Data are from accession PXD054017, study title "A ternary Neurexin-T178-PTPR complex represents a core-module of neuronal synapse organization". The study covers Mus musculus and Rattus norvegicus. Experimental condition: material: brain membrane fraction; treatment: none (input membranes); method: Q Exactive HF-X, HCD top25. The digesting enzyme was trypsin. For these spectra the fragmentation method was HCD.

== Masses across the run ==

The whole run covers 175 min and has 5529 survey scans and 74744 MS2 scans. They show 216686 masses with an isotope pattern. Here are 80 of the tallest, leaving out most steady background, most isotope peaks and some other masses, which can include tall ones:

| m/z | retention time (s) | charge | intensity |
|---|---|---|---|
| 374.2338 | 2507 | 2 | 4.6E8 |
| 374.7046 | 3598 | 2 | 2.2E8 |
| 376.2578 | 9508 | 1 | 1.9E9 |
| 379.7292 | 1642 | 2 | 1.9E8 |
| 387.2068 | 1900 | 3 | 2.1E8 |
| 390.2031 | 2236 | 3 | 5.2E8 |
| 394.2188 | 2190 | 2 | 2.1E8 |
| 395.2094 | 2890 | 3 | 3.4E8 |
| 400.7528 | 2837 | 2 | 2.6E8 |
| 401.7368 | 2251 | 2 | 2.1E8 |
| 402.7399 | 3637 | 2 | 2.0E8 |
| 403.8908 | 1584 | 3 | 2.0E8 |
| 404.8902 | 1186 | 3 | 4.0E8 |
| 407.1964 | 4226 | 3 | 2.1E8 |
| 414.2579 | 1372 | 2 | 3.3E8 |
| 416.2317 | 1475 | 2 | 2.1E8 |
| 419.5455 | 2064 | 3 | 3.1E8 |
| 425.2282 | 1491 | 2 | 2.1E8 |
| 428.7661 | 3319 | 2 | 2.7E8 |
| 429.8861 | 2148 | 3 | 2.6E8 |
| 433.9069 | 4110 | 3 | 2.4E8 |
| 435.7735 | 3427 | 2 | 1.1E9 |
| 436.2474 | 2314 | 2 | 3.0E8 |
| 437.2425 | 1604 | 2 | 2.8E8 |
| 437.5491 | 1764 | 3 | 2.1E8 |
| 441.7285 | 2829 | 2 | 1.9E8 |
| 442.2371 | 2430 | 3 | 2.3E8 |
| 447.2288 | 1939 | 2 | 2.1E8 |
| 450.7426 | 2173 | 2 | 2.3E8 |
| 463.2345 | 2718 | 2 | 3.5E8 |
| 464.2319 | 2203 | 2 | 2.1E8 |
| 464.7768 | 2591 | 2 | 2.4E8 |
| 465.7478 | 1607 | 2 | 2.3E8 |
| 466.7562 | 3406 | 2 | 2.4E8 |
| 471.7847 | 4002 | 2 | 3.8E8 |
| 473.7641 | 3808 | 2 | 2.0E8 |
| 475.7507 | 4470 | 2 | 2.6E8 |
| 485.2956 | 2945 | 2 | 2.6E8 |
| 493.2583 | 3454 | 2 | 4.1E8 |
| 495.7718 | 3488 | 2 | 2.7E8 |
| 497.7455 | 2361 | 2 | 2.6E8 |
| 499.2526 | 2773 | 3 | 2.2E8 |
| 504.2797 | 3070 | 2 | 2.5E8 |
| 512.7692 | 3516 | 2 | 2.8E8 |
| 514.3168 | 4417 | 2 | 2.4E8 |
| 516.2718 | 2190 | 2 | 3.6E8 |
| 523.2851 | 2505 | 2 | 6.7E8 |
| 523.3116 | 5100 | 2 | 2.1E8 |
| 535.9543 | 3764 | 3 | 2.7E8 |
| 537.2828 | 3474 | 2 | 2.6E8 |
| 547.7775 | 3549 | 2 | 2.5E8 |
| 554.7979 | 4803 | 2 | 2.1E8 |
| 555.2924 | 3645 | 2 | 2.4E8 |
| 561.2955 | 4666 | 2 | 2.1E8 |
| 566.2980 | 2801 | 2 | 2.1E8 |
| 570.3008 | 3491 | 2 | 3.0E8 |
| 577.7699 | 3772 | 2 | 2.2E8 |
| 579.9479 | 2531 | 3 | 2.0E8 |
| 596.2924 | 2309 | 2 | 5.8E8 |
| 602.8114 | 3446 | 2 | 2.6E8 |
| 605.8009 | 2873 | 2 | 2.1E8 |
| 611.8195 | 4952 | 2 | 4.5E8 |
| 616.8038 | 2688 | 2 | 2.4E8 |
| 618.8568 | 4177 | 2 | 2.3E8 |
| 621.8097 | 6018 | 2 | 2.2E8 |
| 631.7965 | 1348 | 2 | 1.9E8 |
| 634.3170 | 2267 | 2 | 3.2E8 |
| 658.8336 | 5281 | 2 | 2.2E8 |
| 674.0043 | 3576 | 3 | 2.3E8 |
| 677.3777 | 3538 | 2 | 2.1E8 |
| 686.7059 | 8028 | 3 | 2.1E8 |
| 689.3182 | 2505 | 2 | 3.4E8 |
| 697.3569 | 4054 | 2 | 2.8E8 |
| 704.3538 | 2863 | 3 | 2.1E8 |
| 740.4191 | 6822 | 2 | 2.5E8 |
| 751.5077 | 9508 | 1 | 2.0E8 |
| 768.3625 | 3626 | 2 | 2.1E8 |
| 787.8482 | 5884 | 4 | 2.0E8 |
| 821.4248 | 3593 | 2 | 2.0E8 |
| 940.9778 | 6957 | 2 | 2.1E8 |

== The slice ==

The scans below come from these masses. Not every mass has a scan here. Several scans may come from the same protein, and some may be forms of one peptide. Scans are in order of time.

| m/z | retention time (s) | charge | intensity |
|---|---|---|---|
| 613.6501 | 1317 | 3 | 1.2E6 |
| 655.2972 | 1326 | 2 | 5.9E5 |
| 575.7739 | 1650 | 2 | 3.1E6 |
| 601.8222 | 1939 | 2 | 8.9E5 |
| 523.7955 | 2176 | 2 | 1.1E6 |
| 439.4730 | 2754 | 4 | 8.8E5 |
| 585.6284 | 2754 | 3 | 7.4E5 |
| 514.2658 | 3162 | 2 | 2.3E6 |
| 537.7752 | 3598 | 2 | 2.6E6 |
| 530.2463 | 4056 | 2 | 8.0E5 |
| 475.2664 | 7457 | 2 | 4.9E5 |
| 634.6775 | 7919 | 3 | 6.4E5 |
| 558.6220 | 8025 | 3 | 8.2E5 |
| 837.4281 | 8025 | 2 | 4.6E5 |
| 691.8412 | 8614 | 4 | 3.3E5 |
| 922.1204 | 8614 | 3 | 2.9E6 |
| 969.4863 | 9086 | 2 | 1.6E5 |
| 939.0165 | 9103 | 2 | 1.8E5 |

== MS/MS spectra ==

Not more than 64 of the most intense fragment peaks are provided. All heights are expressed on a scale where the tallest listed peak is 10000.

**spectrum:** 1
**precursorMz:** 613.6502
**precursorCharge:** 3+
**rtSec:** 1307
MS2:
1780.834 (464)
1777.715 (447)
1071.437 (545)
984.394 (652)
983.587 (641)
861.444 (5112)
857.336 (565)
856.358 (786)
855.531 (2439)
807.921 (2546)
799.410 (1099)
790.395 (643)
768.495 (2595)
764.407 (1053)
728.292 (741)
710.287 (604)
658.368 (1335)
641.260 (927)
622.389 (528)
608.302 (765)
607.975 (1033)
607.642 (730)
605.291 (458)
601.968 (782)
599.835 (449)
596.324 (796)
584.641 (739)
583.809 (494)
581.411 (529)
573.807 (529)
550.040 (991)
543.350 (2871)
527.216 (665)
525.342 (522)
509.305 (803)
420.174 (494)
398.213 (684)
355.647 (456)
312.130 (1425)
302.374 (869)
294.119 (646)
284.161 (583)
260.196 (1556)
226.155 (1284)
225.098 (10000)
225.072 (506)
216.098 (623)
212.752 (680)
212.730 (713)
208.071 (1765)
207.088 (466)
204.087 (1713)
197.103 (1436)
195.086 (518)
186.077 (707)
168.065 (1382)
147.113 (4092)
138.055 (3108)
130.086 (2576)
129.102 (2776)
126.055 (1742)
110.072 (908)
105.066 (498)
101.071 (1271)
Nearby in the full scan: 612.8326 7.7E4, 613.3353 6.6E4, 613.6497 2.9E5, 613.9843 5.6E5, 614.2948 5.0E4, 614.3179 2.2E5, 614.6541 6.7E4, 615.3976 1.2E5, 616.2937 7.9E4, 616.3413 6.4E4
Best candidate: SHSSQNSQQSPKPSVIK, probability 0.99
Annotated peaks: b2 225.098, y1 147.113, y5 543.350, y1-H2O 129.102, y7 768.495, y1-NH3 130.086, y15(2+) 807.921, y8 855.531, y2 260.196, a2 197.103, b3 312.130, internal-PK 226.155, immonium Q 101.071, y15-NH3(2+) 799.410, y14(2+) 764.407, prec-NH3(3+) 607.975, b6 641.260, immonium H 110.072, internal-PKPSV 509.305, b8 856.358, prec-NH3(3+) iso1 608.302, b7 728.292, y16(3+) 584.641, prec-H2O(3+) 607.642, b5 527.216, b9 984.394, b3-H2O 294.119, y9 983.587, internal-SQ 216.098, b7-H2O 710.287, internal-PSV 284.161, b10 1071.437, internal-PKPSVI 622.389, y5-H2O 525.342, b8-NH3(2+) 420.174, b2-H2O 207.088, b7-H2O(2+) 355.647, y11(2+) 599.835

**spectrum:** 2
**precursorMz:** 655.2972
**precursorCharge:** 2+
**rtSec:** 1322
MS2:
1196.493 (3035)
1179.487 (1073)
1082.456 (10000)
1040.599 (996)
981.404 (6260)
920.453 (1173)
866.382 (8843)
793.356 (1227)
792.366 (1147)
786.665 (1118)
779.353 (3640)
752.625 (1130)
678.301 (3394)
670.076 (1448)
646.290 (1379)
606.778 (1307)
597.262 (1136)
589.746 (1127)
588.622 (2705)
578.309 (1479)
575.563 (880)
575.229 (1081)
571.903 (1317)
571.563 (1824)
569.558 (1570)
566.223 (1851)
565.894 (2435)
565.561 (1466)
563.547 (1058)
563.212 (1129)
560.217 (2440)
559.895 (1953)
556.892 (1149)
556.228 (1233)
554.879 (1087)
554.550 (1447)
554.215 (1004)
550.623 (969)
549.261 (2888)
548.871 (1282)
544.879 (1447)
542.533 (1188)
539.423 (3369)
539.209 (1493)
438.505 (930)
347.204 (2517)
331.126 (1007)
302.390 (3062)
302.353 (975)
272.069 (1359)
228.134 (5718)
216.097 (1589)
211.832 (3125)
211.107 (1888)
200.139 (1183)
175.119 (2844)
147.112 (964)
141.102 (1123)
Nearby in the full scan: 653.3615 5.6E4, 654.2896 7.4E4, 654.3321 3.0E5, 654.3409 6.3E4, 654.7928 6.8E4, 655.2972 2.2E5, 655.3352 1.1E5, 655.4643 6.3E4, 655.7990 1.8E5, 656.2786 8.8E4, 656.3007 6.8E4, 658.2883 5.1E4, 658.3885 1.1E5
Best candidate: INTDSTESDTAR, probability 0.99
Annotated peaks: y10 1082.456, y8 866.382, y9 981.404, b2 228.134, y7 779.353, y6 678.301, y11 1196.493, y5 549.261, y1 175.119, y3 347.204, b2-NH3 211.107, internal-NT 216.097, prec-H2O(2+) 646.290, a2 200.139, y11-H2O(2+) 589.746, y11-NH3 1179.487, internal-NTD 331.126

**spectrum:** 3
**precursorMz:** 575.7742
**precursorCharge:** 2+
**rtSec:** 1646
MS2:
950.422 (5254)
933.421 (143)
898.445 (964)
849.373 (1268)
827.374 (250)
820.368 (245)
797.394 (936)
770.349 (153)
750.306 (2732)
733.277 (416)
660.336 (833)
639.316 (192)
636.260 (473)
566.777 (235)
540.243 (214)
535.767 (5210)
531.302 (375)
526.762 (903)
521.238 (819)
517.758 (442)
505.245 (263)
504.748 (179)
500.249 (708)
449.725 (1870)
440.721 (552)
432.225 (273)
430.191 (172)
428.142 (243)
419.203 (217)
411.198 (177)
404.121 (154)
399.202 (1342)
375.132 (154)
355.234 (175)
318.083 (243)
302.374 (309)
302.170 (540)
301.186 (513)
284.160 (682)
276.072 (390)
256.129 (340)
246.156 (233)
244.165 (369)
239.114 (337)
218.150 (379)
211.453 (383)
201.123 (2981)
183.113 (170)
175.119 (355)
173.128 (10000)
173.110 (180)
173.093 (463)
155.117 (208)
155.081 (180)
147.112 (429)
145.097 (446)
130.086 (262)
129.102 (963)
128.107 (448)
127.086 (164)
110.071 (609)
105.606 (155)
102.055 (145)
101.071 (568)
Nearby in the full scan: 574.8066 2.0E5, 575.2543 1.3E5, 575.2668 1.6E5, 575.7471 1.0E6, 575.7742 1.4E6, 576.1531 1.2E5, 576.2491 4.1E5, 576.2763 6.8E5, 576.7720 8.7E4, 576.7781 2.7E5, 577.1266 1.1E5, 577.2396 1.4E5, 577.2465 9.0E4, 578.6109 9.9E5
Best candidate: TVTVNDC[Propionamide]EAK, probability 0.75
Annotated peaks: a2 173.128, y8 950.422, b2 201.123, y6 750.306, y7 849.373, y1-H2O 129.102, y4 521.238, b3-H2O 284.160, b3 302.170, y5 636.260, y1 147.112, y6-NH3 733.277, y2 218.150, y1-NH3 130.086, internal-TVND 430.191, b2-H2O 183.113, internal-C[Propionamide]EA 375.132, internal-NDC[Propionamide] 404.121, immonium E 102.055

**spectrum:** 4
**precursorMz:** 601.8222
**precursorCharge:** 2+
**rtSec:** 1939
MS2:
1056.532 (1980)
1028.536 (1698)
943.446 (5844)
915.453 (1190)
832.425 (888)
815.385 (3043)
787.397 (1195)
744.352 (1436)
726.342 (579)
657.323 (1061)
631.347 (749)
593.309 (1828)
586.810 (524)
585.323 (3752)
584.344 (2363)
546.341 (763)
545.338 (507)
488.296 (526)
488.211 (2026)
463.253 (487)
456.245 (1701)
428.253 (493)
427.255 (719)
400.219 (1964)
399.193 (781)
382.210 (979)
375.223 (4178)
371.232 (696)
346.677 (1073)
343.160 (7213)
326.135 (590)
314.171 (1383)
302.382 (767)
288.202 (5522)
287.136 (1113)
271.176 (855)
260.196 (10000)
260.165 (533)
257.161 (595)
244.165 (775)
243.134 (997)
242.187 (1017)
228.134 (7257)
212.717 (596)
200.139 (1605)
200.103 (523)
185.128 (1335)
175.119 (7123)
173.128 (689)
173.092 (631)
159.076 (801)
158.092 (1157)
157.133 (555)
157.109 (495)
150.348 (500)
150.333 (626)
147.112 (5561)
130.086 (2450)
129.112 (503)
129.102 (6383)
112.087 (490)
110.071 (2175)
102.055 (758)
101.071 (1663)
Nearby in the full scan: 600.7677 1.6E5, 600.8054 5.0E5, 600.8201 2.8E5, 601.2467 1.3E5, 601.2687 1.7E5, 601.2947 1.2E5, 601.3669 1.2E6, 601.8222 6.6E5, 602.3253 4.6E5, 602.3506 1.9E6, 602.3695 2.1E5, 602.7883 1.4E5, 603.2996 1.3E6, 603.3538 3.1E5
Best candidate: RLEEESAQLK, probability 0.90
Annotated peaks: y2 260.196, y1-H2O 129.102, b8 943.446, y1 147.112, b7 815.385, y1-NH3 130.086, b9 1056.532, internal-SAQL 400.219, prec-NH3(2+) 593.309, a9 1028.536, immonium Q 101.071, b6 744.352, a7 787.397, a8 915.453, internal-SAQ 287.136, b5 657.323, y2-H2O 242.187, b3-NH3 382.210, b7-H2O(2+) 399.193, immonium E 102.055, b6-H2O 726.342, a1 129.112, immonium R-NH3 112.087

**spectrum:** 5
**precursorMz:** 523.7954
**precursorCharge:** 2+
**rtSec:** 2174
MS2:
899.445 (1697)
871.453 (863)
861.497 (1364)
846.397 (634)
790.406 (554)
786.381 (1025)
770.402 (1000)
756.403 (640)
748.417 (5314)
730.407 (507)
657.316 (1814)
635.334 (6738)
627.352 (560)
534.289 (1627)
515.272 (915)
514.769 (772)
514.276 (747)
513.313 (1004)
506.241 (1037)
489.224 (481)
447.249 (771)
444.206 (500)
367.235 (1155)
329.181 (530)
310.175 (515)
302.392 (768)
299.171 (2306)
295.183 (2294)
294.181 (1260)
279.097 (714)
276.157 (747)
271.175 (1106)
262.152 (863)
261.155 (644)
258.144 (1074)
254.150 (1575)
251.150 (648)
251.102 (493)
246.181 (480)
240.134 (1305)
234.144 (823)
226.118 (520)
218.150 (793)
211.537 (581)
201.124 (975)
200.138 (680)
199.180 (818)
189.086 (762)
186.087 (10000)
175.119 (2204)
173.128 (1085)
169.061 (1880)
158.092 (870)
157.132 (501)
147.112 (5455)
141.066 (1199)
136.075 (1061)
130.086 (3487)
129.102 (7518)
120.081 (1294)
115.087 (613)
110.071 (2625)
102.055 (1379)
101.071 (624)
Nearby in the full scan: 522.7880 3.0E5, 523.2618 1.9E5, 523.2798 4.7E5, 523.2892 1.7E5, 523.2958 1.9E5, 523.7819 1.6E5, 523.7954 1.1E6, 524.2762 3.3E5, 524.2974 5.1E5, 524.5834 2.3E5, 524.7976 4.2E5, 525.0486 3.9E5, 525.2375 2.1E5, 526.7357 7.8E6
Best candidate: ANIITSTQAK, probability 0.99
Annotated peaks: b2 186.087, y1-H2O 129.102, y6 635.334, y1 147.112, y7 748.417, y1-NH3 130.086, b3 299.171, b2-NH3 169.061, y5 534.289, y8 861.497, a3 271.175, y2-NH3 201.124, a2 158.092, y2 218.150, internal-TS 189.086, y2-H2O 200.138, immonium Q 101.071, y3-NH3 329.181, y7-H2O 730.407

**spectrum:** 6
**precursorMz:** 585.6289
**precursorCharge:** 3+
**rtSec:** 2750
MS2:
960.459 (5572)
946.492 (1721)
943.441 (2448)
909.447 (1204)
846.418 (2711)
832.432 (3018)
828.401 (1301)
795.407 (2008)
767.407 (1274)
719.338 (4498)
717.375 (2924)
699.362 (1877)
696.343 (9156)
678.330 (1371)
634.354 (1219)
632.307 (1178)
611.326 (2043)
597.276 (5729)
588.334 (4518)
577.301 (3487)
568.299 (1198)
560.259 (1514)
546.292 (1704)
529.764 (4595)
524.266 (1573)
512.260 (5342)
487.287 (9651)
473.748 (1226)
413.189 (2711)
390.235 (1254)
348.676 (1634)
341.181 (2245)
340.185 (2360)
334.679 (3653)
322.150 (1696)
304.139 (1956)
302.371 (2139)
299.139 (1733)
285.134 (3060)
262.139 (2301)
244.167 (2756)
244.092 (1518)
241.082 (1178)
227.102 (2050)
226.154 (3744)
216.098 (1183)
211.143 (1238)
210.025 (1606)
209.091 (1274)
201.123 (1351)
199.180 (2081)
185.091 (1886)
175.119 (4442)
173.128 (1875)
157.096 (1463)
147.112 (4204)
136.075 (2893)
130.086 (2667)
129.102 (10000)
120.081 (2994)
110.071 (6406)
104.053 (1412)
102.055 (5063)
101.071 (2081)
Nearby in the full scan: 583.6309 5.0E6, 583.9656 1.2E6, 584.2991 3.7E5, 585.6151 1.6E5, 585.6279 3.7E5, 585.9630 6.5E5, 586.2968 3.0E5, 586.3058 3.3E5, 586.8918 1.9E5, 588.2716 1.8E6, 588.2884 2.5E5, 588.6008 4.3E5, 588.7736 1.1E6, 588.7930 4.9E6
Best candidate: SPHFQVVNEETPKDK, probability 0.99
Annotated peaks: y1-H2O 129.102, y4 487.287, b6 696.343, immonium H 110.071, b5 597.276, y8 960.459, internal-HFQV 512.260, immonium E 102.055, y5 588.334, y1 147.112, internal-PK 226.154, internal-HF 285.134, immonium F 120.081, y6 717.375, internal-HFQ 413.189, y7 846.418, y1-NH3 130.086, y8-NH3 943.441, y2 262.139, internal-PKD 341.181, immonium Q 101.071, b7 795.407, b3-H2O 304.139, b2 185.091, y6-H2O 699.362, b5(2+) 299.139, b3 322.150, b6(2+) 348.676, y13(3+) 524.266, internal-NE 244.092, a2 157.096, b6-H2O 678.330, y7-H2O 828.401, a7 767.407, y3 390.235, b8 909.447, internal-NE-CO 216.098

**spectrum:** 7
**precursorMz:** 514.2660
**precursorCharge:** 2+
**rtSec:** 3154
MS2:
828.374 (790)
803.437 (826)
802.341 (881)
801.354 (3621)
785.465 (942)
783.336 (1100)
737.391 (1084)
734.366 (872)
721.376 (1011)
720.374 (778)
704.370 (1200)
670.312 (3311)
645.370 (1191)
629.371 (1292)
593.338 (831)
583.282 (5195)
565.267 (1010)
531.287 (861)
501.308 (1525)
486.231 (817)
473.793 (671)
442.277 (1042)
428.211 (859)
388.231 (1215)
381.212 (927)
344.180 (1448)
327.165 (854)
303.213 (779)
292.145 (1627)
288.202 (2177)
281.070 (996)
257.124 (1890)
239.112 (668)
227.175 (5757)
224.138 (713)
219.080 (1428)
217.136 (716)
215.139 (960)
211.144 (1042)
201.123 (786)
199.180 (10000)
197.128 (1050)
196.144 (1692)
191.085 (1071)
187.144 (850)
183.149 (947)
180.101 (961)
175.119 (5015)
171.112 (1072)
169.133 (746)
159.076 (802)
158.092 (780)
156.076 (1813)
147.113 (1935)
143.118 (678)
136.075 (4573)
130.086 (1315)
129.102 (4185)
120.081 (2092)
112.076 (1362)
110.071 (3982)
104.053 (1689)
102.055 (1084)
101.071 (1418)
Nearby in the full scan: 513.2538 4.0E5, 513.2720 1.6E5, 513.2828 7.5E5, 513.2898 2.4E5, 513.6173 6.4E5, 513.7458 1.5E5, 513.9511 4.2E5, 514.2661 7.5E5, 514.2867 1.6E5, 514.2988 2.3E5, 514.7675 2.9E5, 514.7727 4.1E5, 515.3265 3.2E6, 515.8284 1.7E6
Best candidate: LLMSPTQTH, probability 0.99
Annotated peaks: a2 199.180, b2 227.175, y5 583.282, immonium H 110.071, y7 801.354, y6 670.312, y2 257.124, y1 156.076, immonium M 104.053, y5(2+) 292.145, immonium Q 101.071, y7-H2O 783.336, y5-H2O 565.267, internal-PTQT 428.211, internal-PTQ 327.165, y4 486.231, y2-H2O 239.112

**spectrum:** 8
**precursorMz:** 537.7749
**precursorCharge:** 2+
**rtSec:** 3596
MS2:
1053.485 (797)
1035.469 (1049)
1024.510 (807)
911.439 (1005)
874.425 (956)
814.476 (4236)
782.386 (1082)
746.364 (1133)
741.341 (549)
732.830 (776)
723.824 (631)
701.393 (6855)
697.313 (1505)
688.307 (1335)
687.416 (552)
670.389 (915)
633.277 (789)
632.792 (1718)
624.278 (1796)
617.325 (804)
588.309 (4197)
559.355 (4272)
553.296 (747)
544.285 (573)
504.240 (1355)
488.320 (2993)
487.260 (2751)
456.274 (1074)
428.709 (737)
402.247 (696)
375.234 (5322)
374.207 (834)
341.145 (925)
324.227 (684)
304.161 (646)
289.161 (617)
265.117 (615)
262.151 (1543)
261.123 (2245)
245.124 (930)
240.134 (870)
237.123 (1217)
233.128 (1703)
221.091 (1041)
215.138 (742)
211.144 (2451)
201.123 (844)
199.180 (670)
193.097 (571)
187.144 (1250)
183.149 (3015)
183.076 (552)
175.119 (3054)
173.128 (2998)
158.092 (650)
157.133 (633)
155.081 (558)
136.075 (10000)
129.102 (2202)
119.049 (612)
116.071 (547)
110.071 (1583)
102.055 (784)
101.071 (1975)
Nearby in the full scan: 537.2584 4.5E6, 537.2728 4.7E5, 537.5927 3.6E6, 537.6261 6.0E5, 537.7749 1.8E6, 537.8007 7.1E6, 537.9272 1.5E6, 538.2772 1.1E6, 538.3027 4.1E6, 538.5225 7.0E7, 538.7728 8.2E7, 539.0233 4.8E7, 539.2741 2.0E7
Best candidate: QVTELEAER, probability 0.65; else ELSQLEAER, probability 0.25
Another sequence also explains some of the peaks.
Annotated peaks, taking the likeliest candidate: y1 175.119, a1 101.071, y4 504.240, y6 746.364, y5 617.325, immonium E 102.055, b5-H2O 553.296, y1-NH3 158.092, y2 304.161
Probably mixed in: YGTYTLENEHLNR, 3+, precursor 537.26. Ions: b2 221.091, y2 289.161, y3 402.247, y6 782.386, y7 911.439, y8 1024.510

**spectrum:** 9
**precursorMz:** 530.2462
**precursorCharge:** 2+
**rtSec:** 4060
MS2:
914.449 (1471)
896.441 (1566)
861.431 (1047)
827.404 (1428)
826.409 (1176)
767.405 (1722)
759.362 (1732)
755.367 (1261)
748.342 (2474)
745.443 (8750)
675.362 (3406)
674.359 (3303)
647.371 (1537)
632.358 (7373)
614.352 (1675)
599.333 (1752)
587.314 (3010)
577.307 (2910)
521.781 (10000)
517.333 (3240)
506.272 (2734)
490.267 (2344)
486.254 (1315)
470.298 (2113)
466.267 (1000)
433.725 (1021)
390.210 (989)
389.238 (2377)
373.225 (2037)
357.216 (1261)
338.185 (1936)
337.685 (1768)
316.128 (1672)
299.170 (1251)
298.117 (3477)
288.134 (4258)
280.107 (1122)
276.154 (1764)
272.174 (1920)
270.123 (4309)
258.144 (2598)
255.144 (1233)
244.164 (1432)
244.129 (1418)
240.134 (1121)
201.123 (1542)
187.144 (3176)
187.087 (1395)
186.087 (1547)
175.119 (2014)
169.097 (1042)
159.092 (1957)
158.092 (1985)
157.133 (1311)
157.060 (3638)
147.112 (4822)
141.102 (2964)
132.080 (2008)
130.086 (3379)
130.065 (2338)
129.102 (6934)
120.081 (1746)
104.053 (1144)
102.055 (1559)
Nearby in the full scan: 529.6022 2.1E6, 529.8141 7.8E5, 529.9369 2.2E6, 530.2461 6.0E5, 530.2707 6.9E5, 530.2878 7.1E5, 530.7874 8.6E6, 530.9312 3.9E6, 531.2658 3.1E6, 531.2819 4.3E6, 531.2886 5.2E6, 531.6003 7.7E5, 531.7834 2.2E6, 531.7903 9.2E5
Best candidate: no peptide assigned

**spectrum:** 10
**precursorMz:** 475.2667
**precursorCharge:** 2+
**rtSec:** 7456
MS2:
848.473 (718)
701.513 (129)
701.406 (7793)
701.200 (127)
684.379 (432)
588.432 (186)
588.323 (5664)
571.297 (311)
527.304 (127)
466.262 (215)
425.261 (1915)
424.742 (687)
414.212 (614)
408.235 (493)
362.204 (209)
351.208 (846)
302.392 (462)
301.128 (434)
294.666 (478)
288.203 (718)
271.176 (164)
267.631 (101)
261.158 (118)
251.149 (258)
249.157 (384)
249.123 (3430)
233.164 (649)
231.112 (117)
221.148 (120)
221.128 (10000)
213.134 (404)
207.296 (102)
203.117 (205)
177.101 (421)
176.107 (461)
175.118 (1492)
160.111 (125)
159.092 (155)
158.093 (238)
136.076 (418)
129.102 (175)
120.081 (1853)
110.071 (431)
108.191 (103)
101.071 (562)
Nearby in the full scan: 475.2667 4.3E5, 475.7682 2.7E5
Best candidate: FTLYHLR, probability 0.90; else TFLYHLR, probability 0.05
Two adjacent residues could be the other way round.
Annotated peaks, taking the likeliest candidate: a2 221.128, y5 701.406, y4 588.323, b2 249.123, y3 425.261, immonium F 120.081, y1 175.118, y5(2+) 351.208, y2 288.203, internal-LYH 414.212, y3-NH3 408.235, y4(2+) 294.666, internal-YH 301.128, y5-NH3 684.379, immonium H 110.071, immonium Y 136.076, y4-NH3 571.297, internal-HL 251.149, y1-NH3 158.093, prec-H2O(2+) 466.262, b3 362.204, y2-NH3 271.176, internal-LYHL 527.304, b2-H2O 231.112

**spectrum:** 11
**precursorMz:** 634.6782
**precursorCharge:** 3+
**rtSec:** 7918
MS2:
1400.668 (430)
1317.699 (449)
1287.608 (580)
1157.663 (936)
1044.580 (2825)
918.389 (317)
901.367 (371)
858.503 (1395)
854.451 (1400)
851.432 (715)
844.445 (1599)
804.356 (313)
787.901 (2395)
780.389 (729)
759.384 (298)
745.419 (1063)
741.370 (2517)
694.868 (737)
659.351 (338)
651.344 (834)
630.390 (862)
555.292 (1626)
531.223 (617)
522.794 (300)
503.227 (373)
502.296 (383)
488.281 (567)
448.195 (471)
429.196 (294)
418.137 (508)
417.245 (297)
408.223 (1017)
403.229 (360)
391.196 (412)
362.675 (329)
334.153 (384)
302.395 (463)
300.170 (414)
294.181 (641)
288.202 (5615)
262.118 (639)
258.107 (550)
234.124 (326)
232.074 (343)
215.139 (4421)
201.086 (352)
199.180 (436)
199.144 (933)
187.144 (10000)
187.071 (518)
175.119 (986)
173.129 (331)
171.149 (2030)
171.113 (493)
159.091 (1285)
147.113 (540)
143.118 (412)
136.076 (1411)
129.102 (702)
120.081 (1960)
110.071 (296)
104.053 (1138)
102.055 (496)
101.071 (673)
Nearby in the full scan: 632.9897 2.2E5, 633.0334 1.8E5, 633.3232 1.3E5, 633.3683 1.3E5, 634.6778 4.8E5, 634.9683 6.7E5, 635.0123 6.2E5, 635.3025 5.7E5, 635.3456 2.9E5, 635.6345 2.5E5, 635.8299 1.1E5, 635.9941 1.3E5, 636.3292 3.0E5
Best candidate: TLIGEAC[Carbamidomethyl]IWLDKVDLR, probability 0.99
Annotated peaks: a2 187.144, y2 288.202, b2 215.139, y8 1044.580, y13(2+) 787.901, y14(2+) 844.445, y7 858.503, immonium W 159.091, y6 745.419, y1 175.119, y9 1157.663, y5 630.390, y11(2+) 694.868, internal-GEA 258.107, internal-GE 187.071, internal-GEAC[Carbamidomethyl] 418.137, immonium E 102.055, internal-IG 171.113, y10 1317.699, internal-IW 300.170, internal-IG-CO 143.118, y4 502.296, y3 403.229, internal-EA 201.086, internal-AC[Carbamidomethyl] 232.074, y10(2+) 659.351, y8(2+) 522.794, y12(2+) 759.384

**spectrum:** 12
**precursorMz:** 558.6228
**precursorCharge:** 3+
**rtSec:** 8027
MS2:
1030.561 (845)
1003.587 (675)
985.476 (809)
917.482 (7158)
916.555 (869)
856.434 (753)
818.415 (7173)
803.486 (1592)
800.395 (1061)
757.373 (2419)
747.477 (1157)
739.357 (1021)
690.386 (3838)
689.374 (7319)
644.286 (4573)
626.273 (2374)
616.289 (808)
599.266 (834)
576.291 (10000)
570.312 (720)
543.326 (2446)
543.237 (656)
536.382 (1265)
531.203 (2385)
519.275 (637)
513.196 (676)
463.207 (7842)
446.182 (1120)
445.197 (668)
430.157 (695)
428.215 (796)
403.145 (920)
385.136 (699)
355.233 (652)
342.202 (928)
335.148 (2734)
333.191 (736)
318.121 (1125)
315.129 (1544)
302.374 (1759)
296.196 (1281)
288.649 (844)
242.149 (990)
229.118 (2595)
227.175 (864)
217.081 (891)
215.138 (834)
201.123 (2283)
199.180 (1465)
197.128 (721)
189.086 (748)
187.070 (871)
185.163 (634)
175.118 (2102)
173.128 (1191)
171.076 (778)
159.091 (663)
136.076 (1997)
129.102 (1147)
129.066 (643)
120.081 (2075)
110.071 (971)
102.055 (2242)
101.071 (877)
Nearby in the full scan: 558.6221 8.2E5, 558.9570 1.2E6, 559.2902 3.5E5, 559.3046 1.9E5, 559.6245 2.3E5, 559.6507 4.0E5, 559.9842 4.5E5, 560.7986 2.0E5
Best candidate: TDGEQLIVEILQC[Carbamidomethyl]R, probability 0.99
Annotated peaks: y4 576.291, y3 463.207, y5 689.374, y6 818.415, y7 917.482, b6 644.286, y5 iso1 690.386, y2 335.148, internal-VE 229.118, b7 757.373, b5 531.203, b6-H2O 626.273, internal-VE-CO 201.123, immonium E 102.055, y1 175.118, internal-GEQ 315.129, internal-LI-CO 199.180, y2-NH3 318.121, y3-NH3 446.182, b7-H2O 739.357, internal-QL 242.149, internal-IVE 342.202, b4 403.145, b2 217.081, immonium Q 101.071, internal-GE 187.070, internal-LI 227.175, y8 1030.561, y4(2+) 288.649, b9 985.476, a6 616.289, internal-GEQL 428.215, b8 856.434, a2 189.086, b4-H2O 385.136, internal-DGEQ 430.157, b5-H2O 513.196, y3-H2O 445.197, internal-QLI 355.233

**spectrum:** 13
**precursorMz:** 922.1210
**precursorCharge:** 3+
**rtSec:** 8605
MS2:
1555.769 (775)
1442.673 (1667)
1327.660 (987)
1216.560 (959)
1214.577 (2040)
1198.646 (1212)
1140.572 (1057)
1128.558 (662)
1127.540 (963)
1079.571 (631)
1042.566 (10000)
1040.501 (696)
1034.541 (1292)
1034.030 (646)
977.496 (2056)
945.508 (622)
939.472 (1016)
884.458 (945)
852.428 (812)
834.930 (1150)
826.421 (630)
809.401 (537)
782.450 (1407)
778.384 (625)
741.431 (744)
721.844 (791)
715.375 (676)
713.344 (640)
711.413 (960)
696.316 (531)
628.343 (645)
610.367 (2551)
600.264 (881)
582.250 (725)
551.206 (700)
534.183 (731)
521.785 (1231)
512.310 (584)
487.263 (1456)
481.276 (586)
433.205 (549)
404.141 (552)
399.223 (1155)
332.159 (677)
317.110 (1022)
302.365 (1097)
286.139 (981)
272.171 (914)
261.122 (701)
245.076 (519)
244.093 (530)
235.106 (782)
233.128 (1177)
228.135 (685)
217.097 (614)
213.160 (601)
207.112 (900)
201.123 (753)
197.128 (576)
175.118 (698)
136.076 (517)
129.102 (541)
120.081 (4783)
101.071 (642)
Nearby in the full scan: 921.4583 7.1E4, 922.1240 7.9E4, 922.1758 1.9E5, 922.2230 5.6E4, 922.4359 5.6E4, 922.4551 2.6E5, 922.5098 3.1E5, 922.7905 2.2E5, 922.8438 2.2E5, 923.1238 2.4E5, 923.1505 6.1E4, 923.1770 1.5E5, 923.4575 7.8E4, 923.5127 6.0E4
Best candidate: FSSNDFLGEVLIDLSSTSHLDNTPR, probability 0.99
Annotated peaks: immonium F 120.081, y18(2+) 977.496, y11 1214.577, y13 1442.673, y4 487.263, y19(2+) iso1 1034.541, internal-LGEV 399.223, y15(2+) 834.930, internal-SND 317.110, y8 939.472, y12 1327.660, internal-GEV 286.139, y10 1127.540, y16(2+) 884.458, y2 272.171, a2 207.112, y7 852.428, y13(2+) 721.844, b2 235.106, y14 1555.769, internal-LS 201.123, b5-NH3 534.183, b5 551.206, y1 175.118, y9 1040.501, y6 715.375, y10 iso1 1128.558, y19(2+) 1034.030, y13-NH3(2+) 713.344, y15-NH3(2+) 826.421, y14(2+) 778.384, b2-H2O 217.097, internal-VL 213.160, internal-SSND 404.141, internal-DFLG 433.205

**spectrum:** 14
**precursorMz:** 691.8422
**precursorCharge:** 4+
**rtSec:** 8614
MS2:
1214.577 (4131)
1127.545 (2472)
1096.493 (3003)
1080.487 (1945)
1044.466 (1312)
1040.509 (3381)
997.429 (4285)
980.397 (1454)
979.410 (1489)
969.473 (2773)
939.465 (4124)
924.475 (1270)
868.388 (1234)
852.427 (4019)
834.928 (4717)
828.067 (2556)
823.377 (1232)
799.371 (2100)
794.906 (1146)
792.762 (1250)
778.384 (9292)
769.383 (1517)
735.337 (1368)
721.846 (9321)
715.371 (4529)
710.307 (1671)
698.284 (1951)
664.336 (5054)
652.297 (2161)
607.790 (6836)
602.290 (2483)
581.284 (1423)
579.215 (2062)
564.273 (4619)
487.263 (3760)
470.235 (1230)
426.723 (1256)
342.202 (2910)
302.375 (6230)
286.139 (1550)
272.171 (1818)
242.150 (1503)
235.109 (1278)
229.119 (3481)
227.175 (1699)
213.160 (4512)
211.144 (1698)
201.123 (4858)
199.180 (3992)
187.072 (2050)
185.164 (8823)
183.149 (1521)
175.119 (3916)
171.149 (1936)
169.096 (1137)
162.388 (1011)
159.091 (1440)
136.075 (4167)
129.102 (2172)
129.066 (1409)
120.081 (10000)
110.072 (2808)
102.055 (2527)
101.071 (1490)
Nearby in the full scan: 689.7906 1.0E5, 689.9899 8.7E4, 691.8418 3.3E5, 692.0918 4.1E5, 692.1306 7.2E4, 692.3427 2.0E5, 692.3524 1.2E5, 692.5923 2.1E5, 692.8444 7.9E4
Same neutral mass as scan 13, at another charge and at about the same time. Shared peaks include scan 13's y7, y8, y9, y10, y11, y13(2+), y14(2+) and y15(2+).
Best candidate: FSSNDFLGEVLIDLSSTSHLDNTPR, probability 0.99
Annotated peaks: immonium F 120.081, y13(2+) 721.846, y14(2+) 778.384, internal-VL-CO 185.164, y11(2+) 607.790, y12(2+) 664.336, internal-LS 201.123, y15(2+) 834.928, y10(2+) 564.273, y6 715.371, internal-VL 213.160, b9 997.429, y11 1214.577, y8 939.465, y7 852.427, internal-LI-CO 199.180, y1 175.119, y4 487.263, internal-EV 229.119, y9 1040.509, b10 1096.493, internal-EVL 342.202, immonium H 110.072, immonium E 102.055, y5 602.290, y10 1127.545, internal-GE 187.072, b6 698.284, y2 272.171, internal-LI 227.175, internal-GEV 286.139, y14-H2O(2+) 769.383, b9-H2O 979.410, b9-NH3 980.397, b2 235.109, y7(2+) 426.723, b8 868.388, y8(2+) 470.235

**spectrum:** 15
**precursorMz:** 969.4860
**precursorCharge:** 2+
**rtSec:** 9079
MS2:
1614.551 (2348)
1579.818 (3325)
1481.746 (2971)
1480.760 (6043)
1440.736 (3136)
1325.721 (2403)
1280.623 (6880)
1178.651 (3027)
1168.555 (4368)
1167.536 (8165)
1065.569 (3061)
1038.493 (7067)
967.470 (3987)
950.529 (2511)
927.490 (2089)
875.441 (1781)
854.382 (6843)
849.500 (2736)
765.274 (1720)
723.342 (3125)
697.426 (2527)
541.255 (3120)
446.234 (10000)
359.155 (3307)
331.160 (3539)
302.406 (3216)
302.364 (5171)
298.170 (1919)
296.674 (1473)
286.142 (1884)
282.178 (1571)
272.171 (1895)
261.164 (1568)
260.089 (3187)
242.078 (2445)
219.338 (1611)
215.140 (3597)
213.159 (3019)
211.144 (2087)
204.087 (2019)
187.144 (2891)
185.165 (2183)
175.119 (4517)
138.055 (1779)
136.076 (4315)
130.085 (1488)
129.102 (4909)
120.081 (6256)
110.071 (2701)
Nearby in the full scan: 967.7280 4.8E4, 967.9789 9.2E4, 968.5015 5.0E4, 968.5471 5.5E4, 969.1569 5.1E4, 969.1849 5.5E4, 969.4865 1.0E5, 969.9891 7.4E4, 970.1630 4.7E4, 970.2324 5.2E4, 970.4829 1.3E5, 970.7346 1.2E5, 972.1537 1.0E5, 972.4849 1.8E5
Best candidate: DSGVVSLIEALMNYPSSR, probability 0.99
Annotated peaks: y4 446.234, y10 1167.536, y9 1038.493, y11 1280.623, y7 854.382, y13 1480.760, y1 175.119, y10 iso1 1168.555, immonium Y 136.076, y8 967.470, a4 331.160, y14 1579.818, b4 359.155, b3 260.089, y6 723.342, y13 iso1 1481.746, b3-H2O 242.078

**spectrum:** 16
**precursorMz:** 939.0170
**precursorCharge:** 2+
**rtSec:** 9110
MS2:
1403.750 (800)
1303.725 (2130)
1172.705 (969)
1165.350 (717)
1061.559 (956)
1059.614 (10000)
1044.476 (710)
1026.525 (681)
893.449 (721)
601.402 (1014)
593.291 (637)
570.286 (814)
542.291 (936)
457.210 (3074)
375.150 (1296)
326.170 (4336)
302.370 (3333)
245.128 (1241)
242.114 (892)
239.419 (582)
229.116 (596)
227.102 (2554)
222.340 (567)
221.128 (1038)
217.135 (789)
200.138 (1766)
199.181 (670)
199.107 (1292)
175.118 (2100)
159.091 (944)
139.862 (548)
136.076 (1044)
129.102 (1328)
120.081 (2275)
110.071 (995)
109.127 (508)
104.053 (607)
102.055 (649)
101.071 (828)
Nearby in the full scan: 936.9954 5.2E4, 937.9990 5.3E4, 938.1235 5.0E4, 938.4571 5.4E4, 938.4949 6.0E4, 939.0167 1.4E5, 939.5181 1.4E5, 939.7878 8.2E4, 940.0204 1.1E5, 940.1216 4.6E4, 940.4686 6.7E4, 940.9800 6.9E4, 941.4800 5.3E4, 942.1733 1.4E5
Best candidate: TFPEVMIPVFDILLSR, probability 0.90
Annotated peaks: y9 1059.614, internal-PEV 326.170, b4-H2O 457.210, internal-PE 227.102, immonium F 120.081, y11 1303.725, y1 175.118, internal-PE-CO 199.107, y2-NH3 245.128, a2 221.128, y5 601.402, y10 1172.705, internal-PEVMI 570.286, immonium E 102.055, immonium M 104.053, internal-EV 229.116

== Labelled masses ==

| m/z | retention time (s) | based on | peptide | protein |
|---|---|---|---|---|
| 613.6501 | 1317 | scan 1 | SHSSQNSQQSPKPSVIK | Pclo |
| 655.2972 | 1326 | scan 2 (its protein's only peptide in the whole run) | INTDSTESDTAR | Agtpbp1 (rests on one peptide) |
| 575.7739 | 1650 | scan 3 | TVTVNDC[Propionamide]EAK (uncertain) | Slc6a11, if the peptide is right |
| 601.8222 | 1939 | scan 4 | RLEEESAQLK | Rabgap1 |
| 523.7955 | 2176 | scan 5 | ANIITSTQAK | Gpr155 |
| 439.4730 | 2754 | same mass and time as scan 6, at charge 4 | SPHFQVVNEETPKDK | Rabgap1 |
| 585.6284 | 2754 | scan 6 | SPHFQVVNEETPKDK | Rabgap1 |
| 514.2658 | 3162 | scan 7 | LLMSPTQTH | Pclo |
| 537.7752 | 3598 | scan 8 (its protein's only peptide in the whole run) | QVTELEAER (uncertain) | Tnip1, if the peptide is right (rests on one peptide) |
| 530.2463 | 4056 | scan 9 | unknown | - |
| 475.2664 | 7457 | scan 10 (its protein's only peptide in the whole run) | FTLYHLR | Prl8a3 (rests on one peptide) |
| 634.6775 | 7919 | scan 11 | TLIGEAC[Carbamidomethyl]IWLDKVDLR | Pclo |
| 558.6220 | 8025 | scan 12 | TDGEQLIVEILQC[Carbamidomethyl]R | Pclo |
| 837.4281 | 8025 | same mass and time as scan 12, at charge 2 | TDGEQLIVEILQC[Carbamidomethyl]R | Pclo |
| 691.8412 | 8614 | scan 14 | FSSNDFLGEVLIDLSSTSHLDNTPR | Pclo |
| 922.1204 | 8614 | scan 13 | FSSNDFLGEVLIDLSSTSHLDNTPR | Pclo |
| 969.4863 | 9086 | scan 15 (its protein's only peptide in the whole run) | DSGVVSLIEALMNYPSSR | Gprasp2 (rests on one peptide) |
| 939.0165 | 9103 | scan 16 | TFPEVMIPVFDILLSR | Ube4a |

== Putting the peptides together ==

- Scans 1, 7, 11, 12, 13 and 14: 5 peptides of Protein piccolo (Pclo, Q9QYX7). These scans cover residues 4725-4749, 4765-4781, 4947-4960, 5036-5051 and 5060-5068 of its 5068 residues.
- Scans 4 and 6: 2 peptides of Rab GTPase-activating protein 1 (Rabgap1, A2AWA9). These scans cover residues 384-398 and 899-908 of its 1064 residues.